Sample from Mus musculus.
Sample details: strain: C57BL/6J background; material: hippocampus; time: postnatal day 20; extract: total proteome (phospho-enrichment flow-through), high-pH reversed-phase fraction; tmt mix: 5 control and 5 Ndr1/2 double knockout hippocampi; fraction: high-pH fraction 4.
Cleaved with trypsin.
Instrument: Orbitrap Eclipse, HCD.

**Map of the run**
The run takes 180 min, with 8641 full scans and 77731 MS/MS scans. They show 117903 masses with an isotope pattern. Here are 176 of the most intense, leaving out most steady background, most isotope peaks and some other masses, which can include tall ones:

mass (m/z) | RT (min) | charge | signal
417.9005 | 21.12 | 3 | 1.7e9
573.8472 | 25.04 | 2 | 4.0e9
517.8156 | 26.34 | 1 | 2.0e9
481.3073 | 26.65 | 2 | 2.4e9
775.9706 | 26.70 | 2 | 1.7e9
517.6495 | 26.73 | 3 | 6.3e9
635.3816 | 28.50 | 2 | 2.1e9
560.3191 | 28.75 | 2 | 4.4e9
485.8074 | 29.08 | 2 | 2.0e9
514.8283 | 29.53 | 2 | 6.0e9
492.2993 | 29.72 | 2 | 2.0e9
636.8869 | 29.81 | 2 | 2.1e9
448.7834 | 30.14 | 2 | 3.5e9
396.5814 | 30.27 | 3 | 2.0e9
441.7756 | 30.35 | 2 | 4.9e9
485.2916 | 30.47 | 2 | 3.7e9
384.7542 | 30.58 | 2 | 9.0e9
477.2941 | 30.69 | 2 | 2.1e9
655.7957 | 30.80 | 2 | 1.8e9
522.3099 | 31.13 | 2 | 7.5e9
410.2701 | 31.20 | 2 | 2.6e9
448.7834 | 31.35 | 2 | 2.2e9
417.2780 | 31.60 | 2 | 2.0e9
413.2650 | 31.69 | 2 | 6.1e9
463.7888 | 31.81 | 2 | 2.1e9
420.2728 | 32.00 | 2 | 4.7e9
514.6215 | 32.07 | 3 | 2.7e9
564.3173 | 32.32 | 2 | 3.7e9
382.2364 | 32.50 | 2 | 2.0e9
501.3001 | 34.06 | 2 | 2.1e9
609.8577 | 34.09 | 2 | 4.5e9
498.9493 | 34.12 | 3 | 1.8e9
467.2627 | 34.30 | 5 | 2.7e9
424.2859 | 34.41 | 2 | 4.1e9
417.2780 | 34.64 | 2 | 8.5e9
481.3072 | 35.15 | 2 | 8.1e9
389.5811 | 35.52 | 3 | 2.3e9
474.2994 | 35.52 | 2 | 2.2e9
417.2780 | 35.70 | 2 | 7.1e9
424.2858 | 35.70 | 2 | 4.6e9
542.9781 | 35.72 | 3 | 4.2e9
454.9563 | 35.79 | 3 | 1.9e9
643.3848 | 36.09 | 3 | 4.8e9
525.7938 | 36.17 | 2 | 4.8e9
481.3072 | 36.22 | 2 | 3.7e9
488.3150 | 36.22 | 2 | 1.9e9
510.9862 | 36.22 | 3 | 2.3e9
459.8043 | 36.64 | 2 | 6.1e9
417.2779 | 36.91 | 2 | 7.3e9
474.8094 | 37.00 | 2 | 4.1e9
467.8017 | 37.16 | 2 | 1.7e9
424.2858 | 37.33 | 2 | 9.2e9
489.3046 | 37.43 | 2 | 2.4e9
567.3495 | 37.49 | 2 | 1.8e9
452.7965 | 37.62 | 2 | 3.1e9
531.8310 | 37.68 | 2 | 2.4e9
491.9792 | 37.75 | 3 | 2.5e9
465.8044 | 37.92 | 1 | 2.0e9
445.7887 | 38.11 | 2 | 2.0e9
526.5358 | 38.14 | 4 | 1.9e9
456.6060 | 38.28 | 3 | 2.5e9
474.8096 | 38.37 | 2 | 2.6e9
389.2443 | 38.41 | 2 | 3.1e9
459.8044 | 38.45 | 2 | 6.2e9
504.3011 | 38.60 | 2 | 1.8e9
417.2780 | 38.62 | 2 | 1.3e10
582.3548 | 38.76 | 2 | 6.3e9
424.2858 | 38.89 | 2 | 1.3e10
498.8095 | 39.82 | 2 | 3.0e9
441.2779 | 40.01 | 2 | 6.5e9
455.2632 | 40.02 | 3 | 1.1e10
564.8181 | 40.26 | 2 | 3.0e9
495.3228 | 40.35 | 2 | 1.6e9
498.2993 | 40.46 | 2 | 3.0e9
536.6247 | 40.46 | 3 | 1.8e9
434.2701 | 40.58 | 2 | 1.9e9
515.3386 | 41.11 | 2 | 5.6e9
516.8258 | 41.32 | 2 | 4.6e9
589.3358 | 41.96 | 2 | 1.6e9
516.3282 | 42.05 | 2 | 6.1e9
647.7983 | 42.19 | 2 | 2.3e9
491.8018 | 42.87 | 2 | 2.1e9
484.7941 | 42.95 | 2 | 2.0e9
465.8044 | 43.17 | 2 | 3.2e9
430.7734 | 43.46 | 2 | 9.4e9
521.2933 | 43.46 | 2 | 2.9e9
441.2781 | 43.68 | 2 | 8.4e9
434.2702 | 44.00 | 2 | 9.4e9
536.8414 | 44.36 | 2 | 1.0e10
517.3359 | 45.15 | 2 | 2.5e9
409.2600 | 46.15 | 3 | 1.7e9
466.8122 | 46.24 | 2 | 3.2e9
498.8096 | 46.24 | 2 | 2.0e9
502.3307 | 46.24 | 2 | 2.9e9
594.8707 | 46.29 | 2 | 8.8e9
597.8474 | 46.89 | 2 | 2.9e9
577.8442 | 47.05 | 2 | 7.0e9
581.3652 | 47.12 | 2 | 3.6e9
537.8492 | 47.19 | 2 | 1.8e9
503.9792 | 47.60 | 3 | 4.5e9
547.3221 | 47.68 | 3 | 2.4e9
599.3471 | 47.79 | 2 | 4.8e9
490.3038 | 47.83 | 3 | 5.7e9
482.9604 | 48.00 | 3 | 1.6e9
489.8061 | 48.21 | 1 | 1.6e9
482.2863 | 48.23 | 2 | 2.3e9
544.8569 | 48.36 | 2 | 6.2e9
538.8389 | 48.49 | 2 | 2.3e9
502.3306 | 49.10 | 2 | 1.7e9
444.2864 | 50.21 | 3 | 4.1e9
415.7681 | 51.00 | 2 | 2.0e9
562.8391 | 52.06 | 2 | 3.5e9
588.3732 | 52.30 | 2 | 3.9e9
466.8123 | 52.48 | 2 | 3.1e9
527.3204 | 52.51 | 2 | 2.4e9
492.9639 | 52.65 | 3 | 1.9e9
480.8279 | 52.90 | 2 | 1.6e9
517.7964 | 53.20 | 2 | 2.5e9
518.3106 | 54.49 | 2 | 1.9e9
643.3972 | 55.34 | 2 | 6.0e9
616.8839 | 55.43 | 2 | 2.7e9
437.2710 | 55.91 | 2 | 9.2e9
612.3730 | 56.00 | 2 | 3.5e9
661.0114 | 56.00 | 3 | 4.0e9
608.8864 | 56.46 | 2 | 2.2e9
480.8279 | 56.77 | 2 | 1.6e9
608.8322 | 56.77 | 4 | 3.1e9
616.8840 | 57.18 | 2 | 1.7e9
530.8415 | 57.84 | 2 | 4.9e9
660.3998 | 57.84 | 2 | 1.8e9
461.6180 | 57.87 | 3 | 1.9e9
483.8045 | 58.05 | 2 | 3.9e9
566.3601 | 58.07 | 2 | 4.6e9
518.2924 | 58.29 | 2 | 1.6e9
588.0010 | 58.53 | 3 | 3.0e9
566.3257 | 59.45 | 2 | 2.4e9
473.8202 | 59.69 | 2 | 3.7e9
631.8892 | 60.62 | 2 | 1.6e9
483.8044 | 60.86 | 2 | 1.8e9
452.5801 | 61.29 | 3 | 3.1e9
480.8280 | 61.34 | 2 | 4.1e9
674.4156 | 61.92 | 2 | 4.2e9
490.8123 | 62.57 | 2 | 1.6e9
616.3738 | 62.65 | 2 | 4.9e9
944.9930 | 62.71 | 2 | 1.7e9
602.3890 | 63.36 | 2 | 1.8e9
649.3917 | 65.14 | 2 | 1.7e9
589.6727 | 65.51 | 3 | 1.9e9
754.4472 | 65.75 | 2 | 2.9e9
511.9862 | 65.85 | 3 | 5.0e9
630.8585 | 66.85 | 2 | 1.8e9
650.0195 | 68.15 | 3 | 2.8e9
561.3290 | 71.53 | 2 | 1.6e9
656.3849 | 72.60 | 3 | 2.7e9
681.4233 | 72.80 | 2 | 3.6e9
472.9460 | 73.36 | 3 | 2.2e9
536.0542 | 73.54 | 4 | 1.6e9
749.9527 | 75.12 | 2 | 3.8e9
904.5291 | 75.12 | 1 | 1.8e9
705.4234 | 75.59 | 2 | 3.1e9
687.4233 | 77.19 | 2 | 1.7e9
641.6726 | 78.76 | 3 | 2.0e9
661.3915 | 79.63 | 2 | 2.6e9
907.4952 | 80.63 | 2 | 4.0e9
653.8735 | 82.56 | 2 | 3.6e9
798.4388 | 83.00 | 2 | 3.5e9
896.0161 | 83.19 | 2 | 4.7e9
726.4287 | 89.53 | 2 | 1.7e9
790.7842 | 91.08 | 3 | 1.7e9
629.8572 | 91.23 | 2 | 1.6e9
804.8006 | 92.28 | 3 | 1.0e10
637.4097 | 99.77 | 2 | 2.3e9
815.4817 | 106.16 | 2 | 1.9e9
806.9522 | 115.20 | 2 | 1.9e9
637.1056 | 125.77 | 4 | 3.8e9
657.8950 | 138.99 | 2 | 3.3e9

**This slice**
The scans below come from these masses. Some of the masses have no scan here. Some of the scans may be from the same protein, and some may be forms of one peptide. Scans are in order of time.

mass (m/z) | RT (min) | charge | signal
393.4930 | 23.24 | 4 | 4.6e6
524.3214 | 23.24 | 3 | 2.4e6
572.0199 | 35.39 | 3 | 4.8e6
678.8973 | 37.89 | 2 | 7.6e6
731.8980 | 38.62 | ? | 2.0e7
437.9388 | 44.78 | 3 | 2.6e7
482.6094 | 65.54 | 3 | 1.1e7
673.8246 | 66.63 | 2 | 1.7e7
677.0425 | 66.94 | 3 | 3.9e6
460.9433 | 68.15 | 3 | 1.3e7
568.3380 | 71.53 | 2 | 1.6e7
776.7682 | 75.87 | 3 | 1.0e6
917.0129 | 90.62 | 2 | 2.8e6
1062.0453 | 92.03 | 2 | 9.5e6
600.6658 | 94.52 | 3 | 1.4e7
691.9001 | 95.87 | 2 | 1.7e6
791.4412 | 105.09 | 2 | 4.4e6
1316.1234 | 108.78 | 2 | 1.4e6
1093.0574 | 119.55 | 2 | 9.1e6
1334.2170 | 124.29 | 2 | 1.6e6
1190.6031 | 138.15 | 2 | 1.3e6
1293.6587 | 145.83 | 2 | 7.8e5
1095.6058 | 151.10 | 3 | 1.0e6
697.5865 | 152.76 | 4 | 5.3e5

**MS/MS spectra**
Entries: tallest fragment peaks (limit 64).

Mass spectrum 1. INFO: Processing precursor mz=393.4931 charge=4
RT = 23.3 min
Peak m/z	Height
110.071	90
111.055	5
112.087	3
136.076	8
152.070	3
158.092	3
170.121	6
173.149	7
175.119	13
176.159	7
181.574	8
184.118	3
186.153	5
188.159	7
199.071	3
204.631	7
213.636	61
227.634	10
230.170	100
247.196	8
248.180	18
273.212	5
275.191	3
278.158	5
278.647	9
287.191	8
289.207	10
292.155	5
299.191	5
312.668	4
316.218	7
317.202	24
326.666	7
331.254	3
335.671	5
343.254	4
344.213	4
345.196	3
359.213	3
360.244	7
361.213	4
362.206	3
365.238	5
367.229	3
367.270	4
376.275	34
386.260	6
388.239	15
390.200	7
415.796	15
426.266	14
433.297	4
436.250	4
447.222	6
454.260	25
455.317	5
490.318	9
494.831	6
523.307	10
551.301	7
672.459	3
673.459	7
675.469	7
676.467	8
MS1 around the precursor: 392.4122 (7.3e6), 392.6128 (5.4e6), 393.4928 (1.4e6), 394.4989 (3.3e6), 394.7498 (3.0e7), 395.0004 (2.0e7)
Peaks accounted for:
376.275,y1
367.270,y2^2
415.796,y3^2
494.831,y5^2
317.202,b1
454.260,b2
227.634,b2^2
292.155,b3^2
335.671,b4^2
436.250,b2-H2O
326.666,b4-H2O^2
289.207,a1
426.266,a2
110.071,immonium H
230.170,tag ion
Putative IDs:
* [TMT6plex]-SHESAPK[TMT6plex]K[TMT6plex] (prob. 0.99)

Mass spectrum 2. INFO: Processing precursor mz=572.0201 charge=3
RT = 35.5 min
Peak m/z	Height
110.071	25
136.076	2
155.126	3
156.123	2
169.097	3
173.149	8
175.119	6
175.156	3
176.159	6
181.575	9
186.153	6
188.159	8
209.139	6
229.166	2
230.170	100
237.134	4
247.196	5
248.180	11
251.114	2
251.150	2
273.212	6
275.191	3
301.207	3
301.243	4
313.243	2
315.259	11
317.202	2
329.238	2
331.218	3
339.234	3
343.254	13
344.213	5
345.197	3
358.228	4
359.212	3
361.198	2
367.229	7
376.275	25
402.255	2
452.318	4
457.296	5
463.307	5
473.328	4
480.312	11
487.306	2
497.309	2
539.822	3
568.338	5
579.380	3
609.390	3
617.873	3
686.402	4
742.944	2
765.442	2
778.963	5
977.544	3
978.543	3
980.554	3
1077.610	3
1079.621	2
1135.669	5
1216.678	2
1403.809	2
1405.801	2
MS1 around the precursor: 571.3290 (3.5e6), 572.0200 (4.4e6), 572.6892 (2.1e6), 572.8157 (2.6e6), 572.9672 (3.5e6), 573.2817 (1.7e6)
Peaks accounted for:
376.275,y1
1135.669,y6
568.338,y6^2
617.873,y7^2
686.402,y8^2
343.254,b1
480.312,b2
579.380,b3
765.442,b5
315.259,a1
452.318,a2
110.071,immonium H
230.170,tag ion
Putative IDs:
* [TMT6plex]-LHVGEESK[TMT6plex]K[TMT6plex] (prob. 0.98)

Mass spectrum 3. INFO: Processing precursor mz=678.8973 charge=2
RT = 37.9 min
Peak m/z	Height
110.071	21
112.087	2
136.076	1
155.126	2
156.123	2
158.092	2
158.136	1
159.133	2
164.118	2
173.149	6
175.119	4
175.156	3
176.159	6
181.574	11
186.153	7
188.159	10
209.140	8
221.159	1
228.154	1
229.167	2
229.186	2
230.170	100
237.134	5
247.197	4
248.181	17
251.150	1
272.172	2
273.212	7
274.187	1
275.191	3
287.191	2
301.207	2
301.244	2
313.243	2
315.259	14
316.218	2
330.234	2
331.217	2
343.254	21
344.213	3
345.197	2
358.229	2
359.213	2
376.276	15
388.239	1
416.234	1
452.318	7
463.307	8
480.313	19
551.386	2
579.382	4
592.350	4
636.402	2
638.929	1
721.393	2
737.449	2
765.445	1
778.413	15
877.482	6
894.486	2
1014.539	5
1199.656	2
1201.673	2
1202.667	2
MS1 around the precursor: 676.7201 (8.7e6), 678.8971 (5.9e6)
Relative to scan 2, this peptide measures about 357.26 Da lighter. Shared peaks include scan 2's b1, b2, b3, b5 and y1. Shifted by that mass: that scan's y6 to 778.413 (y5 here).
Peaks accounted for:
376.276,y1
463.307,y2
592.350,y3
721.393,y4
778.413,y5
877.482,y6
1014.539,y7
343.254,b1
480.313,b2
579.382,b3
636.402,b4
765.445,b5
894.486,b6
315.259,a1
452.318,a2
551.386,a3
737.449,a5
110.071,immonium H
230.170,tag ion
Putative IDs:
* [TMT6plex]-LHVGEESK[TMT6plex] (prob. 0.99)

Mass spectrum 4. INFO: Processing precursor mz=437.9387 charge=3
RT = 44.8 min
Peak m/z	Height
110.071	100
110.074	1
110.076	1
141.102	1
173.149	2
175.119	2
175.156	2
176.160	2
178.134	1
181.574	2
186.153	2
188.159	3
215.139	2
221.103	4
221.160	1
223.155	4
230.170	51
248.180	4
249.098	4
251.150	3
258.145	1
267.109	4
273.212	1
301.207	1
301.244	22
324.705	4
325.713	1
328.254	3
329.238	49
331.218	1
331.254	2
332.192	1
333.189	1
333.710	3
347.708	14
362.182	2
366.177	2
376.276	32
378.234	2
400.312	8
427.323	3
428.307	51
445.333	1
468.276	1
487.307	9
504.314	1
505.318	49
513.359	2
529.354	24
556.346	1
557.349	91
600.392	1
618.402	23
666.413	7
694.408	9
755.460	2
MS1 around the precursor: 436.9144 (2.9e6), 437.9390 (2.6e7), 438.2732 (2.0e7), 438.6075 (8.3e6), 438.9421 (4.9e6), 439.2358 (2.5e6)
Peaks accounted for:
376.276,y1
505.318,y2
618.402,y3
755.460,y4
378.234,y4^2
329.238,b1
428.307,b2
557.349,b3
694.408,b4
347.708,b4^2
487.307,y2-H2O
600.392,y3-H2O
301.244,a1
400.312,a2
529.354,a3
666.413,a4
223.155,internal HL-CO
249.098,internal EH-H2O
251.150,internal HL
267.109,internal EH
366.177,internal VEH
110.071,immonium H
230.170,tag ion
Putative IDs:
* [TMT6plex]-VVEHLEK[TMT6plex] (prob. 0.99)

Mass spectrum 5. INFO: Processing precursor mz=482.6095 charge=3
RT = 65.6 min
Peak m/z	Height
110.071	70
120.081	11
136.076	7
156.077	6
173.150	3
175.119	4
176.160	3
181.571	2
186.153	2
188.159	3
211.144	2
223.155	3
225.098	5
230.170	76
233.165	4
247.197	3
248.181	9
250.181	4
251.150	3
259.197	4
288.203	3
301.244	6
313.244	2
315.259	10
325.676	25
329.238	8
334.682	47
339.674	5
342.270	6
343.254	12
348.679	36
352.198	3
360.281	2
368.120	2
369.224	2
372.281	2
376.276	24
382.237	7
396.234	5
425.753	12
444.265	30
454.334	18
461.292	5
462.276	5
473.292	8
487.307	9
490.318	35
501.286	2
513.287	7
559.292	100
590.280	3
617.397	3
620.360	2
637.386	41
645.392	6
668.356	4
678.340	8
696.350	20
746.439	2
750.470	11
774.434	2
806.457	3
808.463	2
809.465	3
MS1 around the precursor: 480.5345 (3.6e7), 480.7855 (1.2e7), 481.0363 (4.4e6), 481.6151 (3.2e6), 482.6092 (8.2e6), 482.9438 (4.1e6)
Peaks accounted for:
376.276,y1
490.318,y2
637.386,y3
750.470,y4
329.238,b1
444.265,b2
559.292,b3
696.350,b4
348.679,b4^2
473.292,y2-NH3
620.360,y3-NH3
678.340,b4-H2O
339.674,b4-H2O^2
301.244,a1
668.356,a4
223.155,internal HL-CO
251.150,internal HL
368.120,internal DN[Deamidated]H
110.071,immonium H
120.081,immonium F
230.170,tag ion
Putative IDs:
* [TMT6plex]-VDN[Deamidated]HLFNK[TMT6plex] (prob. 0.99)

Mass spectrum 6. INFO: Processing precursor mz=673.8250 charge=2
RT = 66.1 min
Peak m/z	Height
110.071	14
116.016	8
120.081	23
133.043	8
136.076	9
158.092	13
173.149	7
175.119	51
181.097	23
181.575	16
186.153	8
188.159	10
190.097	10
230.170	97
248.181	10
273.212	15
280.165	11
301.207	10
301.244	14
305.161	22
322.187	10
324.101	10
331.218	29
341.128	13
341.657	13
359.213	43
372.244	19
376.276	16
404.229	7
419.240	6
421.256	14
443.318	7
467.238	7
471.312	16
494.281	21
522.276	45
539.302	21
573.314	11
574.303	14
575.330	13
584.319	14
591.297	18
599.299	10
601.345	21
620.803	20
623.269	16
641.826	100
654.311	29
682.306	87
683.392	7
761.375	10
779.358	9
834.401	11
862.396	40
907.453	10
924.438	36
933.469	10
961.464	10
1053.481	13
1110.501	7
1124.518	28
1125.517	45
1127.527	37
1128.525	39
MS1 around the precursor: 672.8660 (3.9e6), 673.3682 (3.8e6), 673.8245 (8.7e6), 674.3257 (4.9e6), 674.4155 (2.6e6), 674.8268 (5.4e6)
Peaks accounted for:
175.119,y1
322.187,y2
421.256,y3
359.213,b1
522.276,b2
682.306,b3
779.358,b4
158.092,y1-NH3
305.161,y2-NH3
404.229,y3-NH3
601.345,y5-CH4SO
761.375,y6-CH4SO
924.438,y7-CH4SO
862.396,b5-CH4SO
961.464,b6-CH4SO
331.218,a1
494.281,a2
654.311,a3
641.826,prec-CH4SO^2
120.081,immonium F
133.043,immonium C(cam)
136.076,immonium Y
230.170,tag ion
Putative IDs:
* [TMT6plex]-EYC[Carbamidomethyl]PM[Oxidation]VFR (prob. 0.99)

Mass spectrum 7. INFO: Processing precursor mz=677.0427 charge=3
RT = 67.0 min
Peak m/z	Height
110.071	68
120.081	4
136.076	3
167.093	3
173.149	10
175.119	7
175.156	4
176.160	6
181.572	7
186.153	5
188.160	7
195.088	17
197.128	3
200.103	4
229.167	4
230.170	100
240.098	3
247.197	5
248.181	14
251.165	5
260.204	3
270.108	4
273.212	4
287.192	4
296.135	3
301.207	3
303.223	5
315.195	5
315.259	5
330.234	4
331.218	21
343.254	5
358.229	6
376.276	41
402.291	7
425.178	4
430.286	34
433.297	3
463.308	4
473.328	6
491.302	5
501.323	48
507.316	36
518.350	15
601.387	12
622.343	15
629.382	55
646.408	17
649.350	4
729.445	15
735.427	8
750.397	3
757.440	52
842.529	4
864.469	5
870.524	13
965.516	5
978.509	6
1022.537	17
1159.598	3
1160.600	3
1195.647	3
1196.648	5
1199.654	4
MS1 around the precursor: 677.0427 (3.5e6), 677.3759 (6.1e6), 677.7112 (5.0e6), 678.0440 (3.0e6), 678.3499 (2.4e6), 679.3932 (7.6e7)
Peaks accounted for:
376.276,y1
507.316,y2
622.343,y3
735.427,y4
864.469,y5
965.516,y6
1022.537,y7
1159.598,y8
331.218,b1
430.286,b2
501.323,b3
629.382,b4
757.440,b5
870.524,b6
303.223,a1
402.291,a2
473.328,a3
601.387,a4
729.445,a5
842.529,a6
167.093,internal HG-CO
195.088,internal HG
200.103,internal AQ
296.135,internal HGT
425.178,internal HGTE
110.071,immonium H
230.170,tag ion
1160.600,y8 isotope
Putative IDs:
* [TMT6plex]-TVAQQIHGTEIDMK[TMT6plex] (prob. 0.99)

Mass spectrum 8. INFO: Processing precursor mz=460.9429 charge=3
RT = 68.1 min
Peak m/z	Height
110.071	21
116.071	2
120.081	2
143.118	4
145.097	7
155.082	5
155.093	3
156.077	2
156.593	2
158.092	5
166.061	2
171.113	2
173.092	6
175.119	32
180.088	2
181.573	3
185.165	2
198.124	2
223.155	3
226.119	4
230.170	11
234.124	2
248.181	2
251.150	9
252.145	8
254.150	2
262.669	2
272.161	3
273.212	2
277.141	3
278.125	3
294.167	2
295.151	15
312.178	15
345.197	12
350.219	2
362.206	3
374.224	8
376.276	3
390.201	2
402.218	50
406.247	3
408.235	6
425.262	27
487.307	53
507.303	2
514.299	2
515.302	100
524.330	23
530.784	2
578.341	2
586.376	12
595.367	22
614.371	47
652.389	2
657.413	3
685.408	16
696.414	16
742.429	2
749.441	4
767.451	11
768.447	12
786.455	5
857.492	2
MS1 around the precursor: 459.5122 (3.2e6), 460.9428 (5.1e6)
Peaks accounted for:
175.119,y1
312.178,y2
156.593,y2^2
425.262,y3
524.330,y4
262.669,y4^2
595.367,y5
696.414,y6
767.451,y7
345.197,b1
402.218,b2
515.302,b3
614.371,b4
685.408,b5
786.455,b6
857.492,b7
158.092,y1-NH3
294.167,y2-H2O
295.151,y2-NH3
408.235,y3-NH3
507.303,y4-NH3
578.341,y5-NH3
749.441,y7-H2O
768.447,b6-H2O
374.224,a2
487.307,a3
586.376,a4
657.413,a5
143.118,internal GL-CO
145.097,internal AT-CO
155.082,internal AT-H2O
171.113,internal GL
173.092,internal AT
223.155,internal LH-CO
251.150,internal LH
254.150,internal VAT-H2O
272.161,internal VAT
350.219,internal VLH
110.071,immonium H
230.170,tag ion
Putative IDs:
* [TMT6plex]-DGLVATAVLHR (prob. 0.99)

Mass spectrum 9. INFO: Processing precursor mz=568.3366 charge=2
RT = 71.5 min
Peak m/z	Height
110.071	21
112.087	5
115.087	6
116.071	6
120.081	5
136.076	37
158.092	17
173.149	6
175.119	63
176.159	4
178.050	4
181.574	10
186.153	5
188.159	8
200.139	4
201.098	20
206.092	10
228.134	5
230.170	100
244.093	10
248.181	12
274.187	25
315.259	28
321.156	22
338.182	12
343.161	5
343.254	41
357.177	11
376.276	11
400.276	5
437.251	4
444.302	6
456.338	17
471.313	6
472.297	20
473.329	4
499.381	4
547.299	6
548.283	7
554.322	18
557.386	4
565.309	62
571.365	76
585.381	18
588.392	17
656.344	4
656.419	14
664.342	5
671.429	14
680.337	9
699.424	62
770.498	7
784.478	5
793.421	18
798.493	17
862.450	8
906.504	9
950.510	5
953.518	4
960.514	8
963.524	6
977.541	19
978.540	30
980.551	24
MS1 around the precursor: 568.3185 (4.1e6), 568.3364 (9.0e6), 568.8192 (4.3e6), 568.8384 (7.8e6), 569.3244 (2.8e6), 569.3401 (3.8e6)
Peaks accounted for:
175.119,y1
338.182,y2
437.251,y3
565.309,y4
680.337,y5
793.421,y6
343.254,b1
456.338,b2
571.365,b3
699.424,b4
798.493,b5
158.092,y1-NH3
321.156,y2-NH3
547.299,y4-H2O
548.283,y4-NH3
315.259,a1
671.429,a4
770.498,a5
200.139,internal QV-CO
228.134,internal QV
244.093,internal DQ
343.161,internal DQV
357.177,internal IDQ
112.087,immonium R-NH3
136.076,immonium Y
230.170,tag ion
Putative IDs:
* [TMT6plex]-IIDQVYR (prob. 0.99)

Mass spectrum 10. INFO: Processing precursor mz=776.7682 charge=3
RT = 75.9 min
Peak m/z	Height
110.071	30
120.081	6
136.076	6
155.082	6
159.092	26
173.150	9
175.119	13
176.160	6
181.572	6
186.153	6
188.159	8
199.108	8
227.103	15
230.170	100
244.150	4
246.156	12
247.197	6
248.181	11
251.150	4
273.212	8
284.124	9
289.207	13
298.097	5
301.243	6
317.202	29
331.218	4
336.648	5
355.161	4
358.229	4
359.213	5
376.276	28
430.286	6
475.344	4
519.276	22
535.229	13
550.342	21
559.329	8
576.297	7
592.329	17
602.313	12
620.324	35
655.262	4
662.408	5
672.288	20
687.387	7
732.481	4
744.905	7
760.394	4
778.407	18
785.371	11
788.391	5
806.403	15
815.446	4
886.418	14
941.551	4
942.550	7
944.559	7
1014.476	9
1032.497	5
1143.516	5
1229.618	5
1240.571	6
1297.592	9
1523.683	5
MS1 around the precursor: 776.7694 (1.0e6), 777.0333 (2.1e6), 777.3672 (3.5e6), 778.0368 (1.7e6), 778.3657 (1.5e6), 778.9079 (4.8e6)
Peaks accounted for:
376.276,y1
475.344,y2
732.481,y5
550.342,y8^2
317.202,b1
430.286,b2
559.329,b3
687.387,b4
815.446,b6
1229.618,b10
358.229,y5-NH3^2
289.207,a1
230.170,tag ion
Putative IDs:
* [TMT6plex]-SLEQAGALDDPNRGSLVK[TMT6plex] (prob. 0.99)

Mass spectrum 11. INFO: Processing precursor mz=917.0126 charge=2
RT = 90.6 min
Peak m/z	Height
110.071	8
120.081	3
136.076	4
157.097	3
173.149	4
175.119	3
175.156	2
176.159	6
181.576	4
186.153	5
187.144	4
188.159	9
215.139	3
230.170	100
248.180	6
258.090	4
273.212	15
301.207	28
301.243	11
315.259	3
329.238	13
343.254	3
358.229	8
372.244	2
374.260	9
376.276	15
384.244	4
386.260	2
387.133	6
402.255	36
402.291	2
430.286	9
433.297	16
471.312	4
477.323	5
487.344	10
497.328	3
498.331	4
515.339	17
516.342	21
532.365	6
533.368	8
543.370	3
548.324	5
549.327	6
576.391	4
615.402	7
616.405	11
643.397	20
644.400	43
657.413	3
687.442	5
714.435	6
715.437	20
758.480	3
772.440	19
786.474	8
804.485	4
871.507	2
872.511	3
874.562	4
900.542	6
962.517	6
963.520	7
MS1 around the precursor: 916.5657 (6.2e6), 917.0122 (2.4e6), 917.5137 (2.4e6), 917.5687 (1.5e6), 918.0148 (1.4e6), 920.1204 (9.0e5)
Peaks accounted for:
376.276,y1
477.323,y2
576.391,y3
962.517,y6
329.238,b1
430.286,b2
543.370,b3
657.413,b4
772.440,b5
871.507,b6
301.243,a1
402.291,a2
230.170,tag ion
963.520,y6 isotope
Putative IDs:
* [TMT6plex]-VTLNDVPC[Carbamidomethyl]EVTK[TMT6plex] (prob. 0.90)

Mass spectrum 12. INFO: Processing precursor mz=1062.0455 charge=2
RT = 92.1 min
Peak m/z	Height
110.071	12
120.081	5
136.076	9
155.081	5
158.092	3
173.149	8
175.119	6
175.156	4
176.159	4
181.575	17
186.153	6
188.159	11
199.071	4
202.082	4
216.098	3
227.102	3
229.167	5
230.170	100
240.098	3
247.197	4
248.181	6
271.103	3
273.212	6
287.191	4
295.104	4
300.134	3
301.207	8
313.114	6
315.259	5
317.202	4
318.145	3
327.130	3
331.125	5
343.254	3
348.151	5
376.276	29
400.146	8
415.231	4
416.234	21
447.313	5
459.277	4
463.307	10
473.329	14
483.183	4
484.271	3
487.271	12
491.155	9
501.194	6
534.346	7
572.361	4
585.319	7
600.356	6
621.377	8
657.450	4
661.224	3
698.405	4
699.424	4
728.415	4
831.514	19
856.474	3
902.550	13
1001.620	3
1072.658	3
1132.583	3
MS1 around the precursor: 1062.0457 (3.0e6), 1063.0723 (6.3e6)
Peaks accounted for:
376.276,y1
463.307,y2
534.346,y3
621.377,y4
831.514,y6
902.550,y7
1001.620,y8
1072.658,y9
331.125,b3
491.155,b4
199.071,b2-H2O
313.114,b3-H2O
661.224,b6-H2O
230.170,tag ion
Putative IDs:
* [Acetyl]-SSNC[Carbamidomethyl]TSTTAVAVAPLSASK[TMT6plex] (prob. 0.99)
Likely also present: [TMT6plex]-ADALQAGASQFETSAAK[TMT6plex], charge 2, m/z 1062.57; its peaks: b2 416.234, y2 447.313, b3 487.271, b4 600.356, b5 728.415, b7 856.474

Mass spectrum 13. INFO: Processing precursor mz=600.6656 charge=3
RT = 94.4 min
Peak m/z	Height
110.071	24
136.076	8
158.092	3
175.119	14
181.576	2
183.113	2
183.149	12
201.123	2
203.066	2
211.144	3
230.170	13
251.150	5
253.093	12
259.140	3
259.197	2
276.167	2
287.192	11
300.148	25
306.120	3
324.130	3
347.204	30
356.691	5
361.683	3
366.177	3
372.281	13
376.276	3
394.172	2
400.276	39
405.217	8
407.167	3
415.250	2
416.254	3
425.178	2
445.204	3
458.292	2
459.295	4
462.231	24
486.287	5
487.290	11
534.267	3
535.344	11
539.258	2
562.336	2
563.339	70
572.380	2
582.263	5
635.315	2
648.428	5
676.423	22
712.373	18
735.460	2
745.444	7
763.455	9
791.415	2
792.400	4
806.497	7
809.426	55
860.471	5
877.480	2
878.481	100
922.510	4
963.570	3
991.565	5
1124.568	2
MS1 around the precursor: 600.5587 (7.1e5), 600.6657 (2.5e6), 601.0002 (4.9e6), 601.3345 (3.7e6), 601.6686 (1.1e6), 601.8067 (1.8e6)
Peaks accounted for:
175.119,y1
276.167,y2
347.204,y3
462.231,y4
300.148,y5^2
712.373,y6
356.691,y6^2
809.426,y7
405.217,y7^2
922.510,y8
1124.568,y10
287.192,b1
400.276,b2
563.339,b3
676.423,b4
763.455,b5
878.481,b6
991.565,b7
158.092,y1-NH3
259.140,y2-NH3
445.204,y4-NH3
582.263,y5-NH3
791.415,y7-H2O
792.400,y7-NH3
745.444,b5-H2O
860.471,b6-H2O
259.197,a1
372.281,a2
535.344,a3
648.428,a4
735.460,a5
963.570,a7
183.113,internal LS-H2O
183.149,internal IP-CO
201.123,internal LS
203.066,internal SD
211.144,internal IP
251.150,internal LH
253.093,internal HD
324.130,internal HDA
366.177,internal LHD
425.178,internal HDAT
534.267,internal PLHDA
635.315,internal PLHDAT
110.071,immonium H
136.076,immonium Y
230.170,tag ion
Putative IDs:
* [TMT6plex]-GLYLSDIPLHDATR (prob. 0.99)

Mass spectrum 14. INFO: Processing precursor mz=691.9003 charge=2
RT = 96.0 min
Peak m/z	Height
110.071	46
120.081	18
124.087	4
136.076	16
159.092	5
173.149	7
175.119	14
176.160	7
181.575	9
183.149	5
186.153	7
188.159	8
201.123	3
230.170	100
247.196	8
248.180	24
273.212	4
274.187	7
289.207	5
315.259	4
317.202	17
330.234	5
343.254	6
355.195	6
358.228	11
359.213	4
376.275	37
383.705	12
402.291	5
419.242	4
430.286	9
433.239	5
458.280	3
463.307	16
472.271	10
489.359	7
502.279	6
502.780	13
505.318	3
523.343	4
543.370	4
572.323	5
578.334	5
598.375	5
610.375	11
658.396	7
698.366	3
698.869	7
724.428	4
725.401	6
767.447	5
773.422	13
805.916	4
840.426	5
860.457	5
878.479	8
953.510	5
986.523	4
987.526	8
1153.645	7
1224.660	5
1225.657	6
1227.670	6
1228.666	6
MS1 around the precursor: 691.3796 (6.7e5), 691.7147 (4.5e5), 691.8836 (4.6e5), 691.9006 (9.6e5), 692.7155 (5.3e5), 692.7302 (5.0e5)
Peaks accounted for:
376.275,y1
523.343,y2
610.375,y3
725.401,y4
840.426,y5
953.510,y6
317.202,b1
430.286,b2
543.370,b3
658.396,b4
773.422,b5
860.457,b6
289.207,a1
402.291,a2
120.081,immonium F
230.170,tag ion
Putative IDs:
* [TMT6plex]-SILDDSFK[TMT6plex] (prob. 0.99)

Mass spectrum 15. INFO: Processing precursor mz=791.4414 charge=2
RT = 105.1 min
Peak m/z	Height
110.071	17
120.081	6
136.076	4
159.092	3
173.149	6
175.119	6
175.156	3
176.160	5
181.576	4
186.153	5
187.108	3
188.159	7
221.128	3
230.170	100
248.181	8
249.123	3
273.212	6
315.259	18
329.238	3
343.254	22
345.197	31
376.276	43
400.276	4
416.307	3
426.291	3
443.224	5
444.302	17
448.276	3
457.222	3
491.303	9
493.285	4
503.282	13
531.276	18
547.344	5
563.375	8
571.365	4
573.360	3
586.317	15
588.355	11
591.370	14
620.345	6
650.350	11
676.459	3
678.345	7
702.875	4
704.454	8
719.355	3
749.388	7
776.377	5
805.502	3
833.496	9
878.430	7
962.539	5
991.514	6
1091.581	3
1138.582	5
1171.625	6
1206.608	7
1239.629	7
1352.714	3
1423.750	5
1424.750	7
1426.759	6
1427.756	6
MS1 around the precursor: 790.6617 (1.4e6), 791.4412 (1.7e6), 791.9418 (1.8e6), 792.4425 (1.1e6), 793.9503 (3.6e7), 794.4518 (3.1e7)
Peaks accounted for:
376.276,y1
491.303,y2
620.345,y3
749.388,y4
878.430,y5
991.514,y6
1138.582,y7
1239.629,y8
343.254,b1
444.302,b2
591.370,b3
704.454,b4
833.496,b5
962.539,b6
1091.581,b7
1206.608,b8
426.291,b2-H2O
573.360,b3-H2O
315.259,a1
416.307,a2
563.375,a3
676.459,a4
805.502,a5
120.081,immonium F
230.170,tag ion
Putative IDs:
* [TMT6plex]-LTFLEEEDK[TMT6plex] (prob. 0.99)

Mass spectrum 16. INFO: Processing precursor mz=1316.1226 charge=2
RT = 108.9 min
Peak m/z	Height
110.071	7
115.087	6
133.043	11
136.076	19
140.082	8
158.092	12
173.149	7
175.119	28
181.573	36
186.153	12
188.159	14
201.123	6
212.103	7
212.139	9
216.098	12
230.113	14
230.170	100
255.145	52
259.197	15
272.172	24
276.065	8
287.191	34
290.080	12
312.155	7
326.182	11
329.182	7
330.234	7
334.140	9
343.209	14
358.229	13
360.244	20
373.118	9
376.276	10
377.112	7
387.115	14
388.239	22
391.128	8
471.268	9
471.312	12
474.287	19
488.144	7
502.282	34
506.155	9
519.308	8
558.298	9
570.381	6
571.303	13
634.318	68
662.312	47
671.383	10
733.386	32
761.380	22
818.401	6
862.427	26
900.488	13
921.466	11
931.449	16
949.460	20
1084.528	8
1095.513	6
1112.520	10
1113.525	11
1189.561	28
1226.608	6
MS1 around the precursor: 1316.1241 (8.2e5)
Peaks accounted for: no assignments
Putative IDs: unknown

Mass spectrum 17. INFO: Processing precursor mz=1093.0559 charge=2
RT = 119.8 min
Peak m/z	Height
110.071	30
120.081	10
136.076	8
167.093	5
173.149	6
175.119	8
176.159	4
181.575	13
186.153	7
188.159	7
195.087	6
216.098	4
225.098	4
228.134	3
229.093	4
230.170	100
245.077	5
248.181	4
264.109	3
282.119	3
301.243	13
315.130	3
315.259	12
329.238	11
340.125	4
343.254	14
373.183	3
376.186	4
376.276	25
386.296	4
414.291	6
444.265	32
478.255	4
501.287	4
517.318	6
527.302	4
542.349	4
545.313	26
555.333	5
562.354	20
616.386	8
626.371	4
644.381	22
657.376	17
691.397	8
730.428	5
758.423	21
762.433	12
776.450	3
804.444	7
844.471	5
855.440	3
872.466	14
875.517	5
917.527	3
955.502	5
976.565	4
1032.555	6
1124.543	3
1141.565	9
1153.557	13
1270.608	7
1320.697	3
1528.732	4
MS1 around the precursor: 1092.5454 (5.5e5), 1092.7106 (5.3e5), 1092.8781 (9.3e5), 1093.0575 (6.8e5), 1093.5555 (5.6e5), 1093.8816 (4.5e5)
Peaks accounted for:
175.119,y1
1153.557,y10
1528.732,y13
343.254,b1
414.291,b2
542.349,b3
657.376,b4
804.444,b5
917.527,b6
1032.555,b7
373.183,y3-NH3
315.259,a1
386.296,a2
776.450,a5
120.081,immonium F
136.076,immonium Y
230.170,tag ion
Putative IDs:
* [TMT6plex]-LAQDFLDSQNLSAYNTR (prob. 0.99)
Likely also present: [TMT6plex]-VDTVNNM[Oxidation]ADELINSGHSDAATIAEWK[TMT6plex], charge 3, m/z 1092.55; its peaks: y1 376.276, b2 444.265, b3 545.313, y2 562.354, b4 644.381, y3 691.397, b5 758.423, y4 762.433, b6 872.466, y5 875.517, y6 976.565, y10 1320.697

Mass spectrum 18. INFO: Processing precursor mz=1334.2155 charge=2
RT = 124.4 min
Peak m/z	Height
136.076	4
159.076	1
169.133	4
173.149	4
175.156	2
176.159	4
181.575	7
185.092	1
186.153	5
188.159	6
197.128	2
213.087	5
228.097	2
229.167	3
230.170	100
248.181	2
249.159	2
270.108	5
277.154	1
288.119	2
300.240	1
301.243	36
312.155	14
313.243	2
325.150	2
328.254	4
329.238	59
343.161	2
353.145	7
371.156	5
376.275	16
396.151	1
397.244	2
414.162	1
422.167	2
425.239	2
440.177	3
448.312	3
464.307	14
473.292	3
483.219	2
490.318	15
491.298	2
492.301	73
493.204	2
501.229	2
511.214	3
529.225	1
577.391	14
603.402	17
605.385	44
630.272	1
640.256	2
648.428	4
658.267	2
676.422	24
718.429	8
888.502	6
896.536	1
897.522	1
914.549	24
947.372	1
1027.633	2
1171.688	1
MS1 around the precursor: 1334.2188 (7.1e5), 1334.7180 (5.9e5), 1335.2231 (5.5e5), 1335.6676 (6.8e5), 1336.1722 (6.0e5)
Peaks accounted for:
376.275,y1
490.318,y2
603.402,y3
718.429,y4
914.549,y6
1027.633,y7
1171.688,y9
329.238,b1
492.301,b2
605.385,b3
676.422,b4
888.502,b6
473.292,y2-NH3
896.536,y6-H2O
897.522,y6-NH3
301.243,a1
464.307,a2
577.391,a3
648.428,a4
159.076,internal GT
169.133,internal PV-CO
185.092,internal PD-CO
197.128,internal PV
213.087,internal PD
249.159,internal YL-CO
270.108,internal PDG
277.154,internal YL
288.119,internal SAE
312.155,internal PVD
343.161,internal DIN
371.156,internal PDGT
397.244,internal SIPV
425.239,internal IPVD
529.225,internal PDGTSA
136.076,immonium Y
230.170,tag ion
Putative IDs:
* [TMT6plex]-VYLAPDGTSAEYGSIPVDINK[TMT6plex] (prob. 0.99)

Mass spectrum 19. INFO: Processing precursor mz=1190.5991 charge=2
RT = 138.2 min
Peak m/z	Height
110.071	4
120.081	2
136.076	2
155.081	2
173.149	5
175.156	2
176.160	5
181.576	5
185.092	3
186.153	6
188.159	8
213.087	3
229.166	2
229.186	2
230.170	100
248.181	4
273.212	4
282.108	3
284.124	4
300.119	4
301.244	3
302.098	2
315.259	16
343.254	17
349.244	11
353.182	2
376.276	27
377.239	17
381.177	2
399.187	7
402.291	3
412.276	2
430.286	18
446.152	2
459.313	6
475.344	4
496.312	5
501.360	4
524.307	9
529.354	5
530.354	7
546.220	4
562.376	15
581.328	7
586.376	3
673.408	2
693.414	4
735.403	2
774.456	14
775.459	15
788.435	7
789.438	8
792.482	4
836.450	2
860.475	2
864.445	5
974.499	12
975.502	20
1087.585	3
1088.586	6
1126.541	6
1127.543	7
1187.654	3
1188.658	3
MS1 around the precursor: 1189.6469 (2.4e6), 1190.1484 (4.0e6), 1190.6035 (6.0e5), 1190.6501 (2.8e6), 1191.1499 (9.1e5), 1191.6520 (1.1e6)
Peaks accounted for:
376.276,y1
377.239,b1
524.307,b2
581.328,b3
735.403,b5
864.445,b6
1126.541,b8
459.313,y2-CH4SO
530.354,y3-CH4SO
693.414,y4-CH4SO
792.482,y5-CH4SO
349.244,a1
496.312,a2
836.450,a6
120.081,immonium F
136.076,immonium Y
230.170,tag ion
1127.543,b8 isotope
Putative IDs:
* [TMT6plex]-FFGPGEFDPSVDVYAM[Oxidation]K[TMT6plex] (prob. 0.90)

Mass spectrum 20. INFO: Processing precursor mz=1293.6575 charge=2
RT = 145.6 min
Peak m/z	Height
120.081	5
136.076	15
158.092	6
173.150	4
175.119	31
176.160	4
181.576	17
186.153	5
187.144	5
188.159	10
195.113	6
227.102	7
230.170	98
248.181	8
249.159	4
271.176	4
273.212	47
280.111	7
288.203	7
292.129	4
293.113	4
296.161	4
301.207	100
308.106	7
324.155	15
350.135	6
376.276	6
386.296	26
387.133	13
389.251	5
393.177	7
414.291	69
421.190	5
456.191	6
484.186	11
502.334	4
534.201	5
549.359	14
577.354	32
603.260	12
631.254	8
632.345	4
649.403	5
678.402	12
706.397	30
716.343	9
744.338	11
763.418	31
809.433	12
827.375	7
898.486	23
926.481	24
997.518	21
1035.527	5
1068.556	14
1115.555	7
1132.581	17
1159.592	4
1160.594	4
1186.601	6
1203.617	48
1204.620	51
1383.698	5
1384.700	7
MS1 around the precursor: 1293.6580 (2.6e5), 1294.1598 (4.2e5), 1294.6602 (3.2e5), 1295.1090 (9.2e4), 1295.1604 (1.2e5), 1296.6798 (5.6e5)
Peaks accounted for:
175.119,y1
288.203,y2
389.251,y3
502.334,y4
649.403,y5
809.433,y6
1035.527,y8
1132.581,y9
1203.617,y10
301.207,b1
414.291,b2
577.354,b3
706.397,b4
763.418,b5
926.481,b6
997.518,b7
1068.556,b8
1383.698,b11
158.092,y1-NH3
271.176,y2-NH3
1115.555,y9-NH3
1186.601,y10-NH3
273.212,a1
386.296,a2
549.359,a3
678.402,a4
898.486,a6
195.113,internal PP
227.102,internal PE
280.111,internal C[Carbamidomethyl]F-CO
292.129,internal GYA
293.113,internal YE
308.106,internal C[Carbamidomethyl]F
324.155,internal PPE
350.135,internal YEG
387.133,internal PEC[Carbamidomethyl]
421.190,internal C[Carbamidomethyl]FL
484.186,internal PPEC[Carbamidomethyl]
534.201,internal PEC[Carbamidomethyl]F
631.254,internal PPEC[Carbamidomethyl]F
744.338,internal PPEC[Carbamidomethyl]FL
120.081,immonium F
136.076,immonium Y
230.170,tag ion
1204.620,y10 isotope
1384.700,b11 isotope
Putative IDs:
* [TMT6plex]-ALYEGYAAVTDAPPEC[Carbamidomethyl]FLTLR (prob. 0.99)

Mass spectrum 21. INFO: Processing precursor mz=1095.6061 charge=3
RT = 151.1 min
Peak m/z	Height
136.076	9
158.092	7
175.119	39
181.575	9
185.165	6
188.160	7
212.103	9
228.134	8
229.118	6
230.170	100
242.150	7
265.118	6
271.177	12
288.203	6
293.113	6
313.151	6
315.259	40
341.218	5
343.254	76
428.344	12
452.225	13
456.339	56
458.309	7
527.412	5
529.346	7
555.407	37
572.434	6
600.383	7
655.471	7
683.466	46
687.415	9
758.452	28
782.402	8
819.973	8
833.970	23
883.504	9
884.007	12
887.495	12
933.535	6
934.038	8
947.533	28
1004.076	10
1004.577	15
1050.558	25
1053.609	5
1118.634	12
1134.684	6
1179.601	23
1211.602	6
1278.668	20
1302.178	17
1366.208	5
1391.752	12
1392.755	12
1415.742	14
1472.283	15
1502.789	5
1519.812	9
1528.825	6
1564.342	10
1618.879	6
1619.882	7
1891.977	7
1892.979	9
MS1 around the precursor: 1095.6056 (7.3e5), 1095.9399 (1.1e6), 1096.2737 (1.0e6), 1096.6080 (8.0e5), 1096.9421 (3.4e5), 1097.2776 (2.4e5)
Peaks accounted for:
175.119,y1
288.203,y2
458.309,y4
529.346,y5
600.383,y6
687.415,y7
758.452,y8
887.495,y9
1050.558,y10
1179.601,y11
1278.668,y12
1391.752,y13
1519.812,y14
1618.879,y15
1891.977,y18
343.254,b1
456.339,b2
555.407,b3
683.466,b4
833.970,b13^2
883.504,b14^2
947.533,b15^2
1004.076,b16^2
1053.609,b17^2
158.092,y1-NH3
271.177,y2-NH3
1502.789,y14-NH3
1134.684,b8-NH3
315.259,a1
428.344,a2
527.412,a3
655.471,a4
212.103,internal PN
228.134,internal VQ
229.118,internal EV
242.150,internal QL
265.118,internal EY-CO
293.113,internal EY
313.151,internal PNT
341.218,internal IVQ
136.076,immonium Y
230.170,tag ion
884.007,b14^2 isotope
1004.577,b16^2 isotope
1392.755,y13 isotope
1619.882,y15 isotope
1892.979,y18 isotope
Putative IDs:
* [TMT6plex]-LIVQPNTRLEGSEVQLVEYEASAAGLIR (prob. 0.99)

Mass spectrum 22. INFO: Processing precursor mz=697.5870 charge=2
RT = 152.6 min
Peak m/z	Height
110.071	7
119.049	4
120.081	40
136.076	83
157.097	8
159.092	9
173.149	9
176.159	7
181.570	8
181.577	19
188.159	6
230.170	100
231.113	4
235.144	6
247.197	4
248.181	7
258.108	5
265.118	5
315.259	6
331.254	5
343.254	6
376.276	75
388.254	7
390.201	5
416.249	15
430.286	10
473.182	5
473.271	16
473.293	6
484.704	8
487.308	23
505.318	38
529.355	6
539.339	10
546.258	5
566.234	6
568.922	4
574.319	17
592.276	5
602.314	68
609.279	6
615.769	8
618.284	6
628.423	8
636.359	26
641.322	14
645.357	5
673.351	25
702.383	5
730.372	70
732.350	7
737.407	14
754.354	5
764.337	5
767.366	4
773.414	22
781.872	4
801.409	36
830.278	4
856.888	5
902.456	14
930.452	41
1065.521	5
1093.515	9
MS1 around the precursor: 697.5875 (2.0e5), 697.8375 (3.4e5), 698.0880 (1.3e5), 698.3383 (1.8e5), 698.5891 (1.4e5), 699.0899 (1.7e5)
Peaks accounted for: no assignments
Putative IDs: unassigned

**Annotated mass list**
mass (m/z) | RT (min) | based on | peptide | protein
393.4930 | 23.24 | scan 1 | [TMT6plex]-SHESAPK[TMT6plex]K[TMT6plex] | Pip4k2b
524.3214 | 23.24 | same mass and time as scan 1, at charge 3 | [TMT6plex]-SHESAPK[TMT6plex]K[TMT6plex] | Pip4k2b
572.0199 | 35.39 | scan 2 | [TMT6plex]-LHVGEESK[TMT6plex]K[TMT6plex] | Pip4k2b
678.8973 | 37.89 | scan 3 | [TMT6plex]-LHVGEESK[TMT6plex] | Pip4k2b
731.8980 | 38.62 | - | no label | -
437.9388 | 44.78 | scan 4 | [TMT6plex]-VVEHLEK[TMT6plex] | Dpp3
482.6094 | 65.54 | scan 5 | [TMT6plex]-VDN[Deamidated]HLFNK[TMT6plex] | Pip4k2b (or a close relative)
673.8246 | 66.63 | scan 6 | [TMT6plex]-EYC[Carbamidomethyl]PM[Oxidation]VFR | Pip4k2b (or a close relative)
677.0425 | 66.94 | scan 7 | [TMT6plex]-TVAQQIHGTEIDMK[TMT6plex] | Gucy1b1
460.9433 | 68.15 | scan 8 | [TMT6plex]-DGLVATAVLHR | Plxnb2
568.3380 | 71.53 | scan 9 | [TMT6plex]-IIDQVYR | Plxnb2
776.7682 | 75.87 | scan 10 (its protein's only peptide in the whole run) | [TMT6plex]-SLEQAGALDDPNRGSLVK[TMT6plex] | Zbtb21 (rests on one peptide)
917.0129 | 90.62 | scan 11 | [TMT6plex]-VTLNDVPC[Carbamidomethyl]EVTK[TMT6plex] | Plxnb2
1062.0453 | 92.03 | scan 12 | [Acetyl]-SSNC[Carbamidomethyl]TSTTAVAVAPLSASK[TMT6plex] | Pip4k2b
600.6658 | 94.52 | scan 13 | [TMT6plex]-GLYLSDIPLHDATR | Gucy1b1
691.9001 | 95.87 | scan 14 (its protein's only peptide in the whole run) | [TMT6plex]-SILDDSFK[TMT6plex] | Heph (rests on one peptide)
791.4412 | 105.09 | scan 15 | [TMT6plex]-LTFLEEEDK[TMT6plex] | Dpp3
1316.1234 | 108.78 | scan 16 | no label | -
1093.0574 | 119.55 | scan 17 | [TMT6plex]-LAQDFLDSQNLSAYNTR | Dpp3
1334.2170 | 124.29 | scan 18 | [TMT6plex]-VYLAPDGTSAEYGSIPVDINK[TMT6plex] | Plxnb2
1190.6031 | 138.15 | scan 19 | [TMT6plex]-FFGPGEFDPSVDVYAM[Oxidation]K[TMT6plex] | Pip4k2b
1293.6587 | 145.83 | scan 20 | [TMT6plex]-ALYEGYAAVTDAPPEC[Carbamidomethyl]FLTLR | Dpp3
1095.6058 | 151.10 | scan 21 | [TMT6plex]-LIVQPNTRLEGSEVQLVEYEASAAGLIR | Dpp3
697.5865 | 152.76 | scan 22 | no label | -

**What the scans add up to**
- Scans 1, 2, 3, 5, 6, 12 and 19: 7 peptides of Phosphatidylinositol 5-phosphate 4-kinase type-2 beta (Pip4k2b, Q80XI4). These scans cover residues 2-20, 79-86, 97-104, 250-258 and 336-360 of its 416 residues. 2 of the peptides could also come from a close relative.
- Scans 4, 15, 17, 20 and 21: 5 peptides of Dipeptidyl peptidase 3 (Dpp3, Q99KK7). These scans cover residues 183-199, 258-264, 424-432, 639-659 and 671-698 of its 738 residues.
- Scans 7 and 13: 2 peptides of Guanylate cyclase soluble subunit beta-1 (Gucy1b1, O54865). These scans cover residues 152-165 and 337-350 of its 620 residues.
- Scans 8, 9, 11 and 18: 4 peptides of Plexin-B2 (Plxnb2, B2RXS4). These scans cover residues 379-389, 420-440, 933-944 and 1498-1504 of its 1842 residues.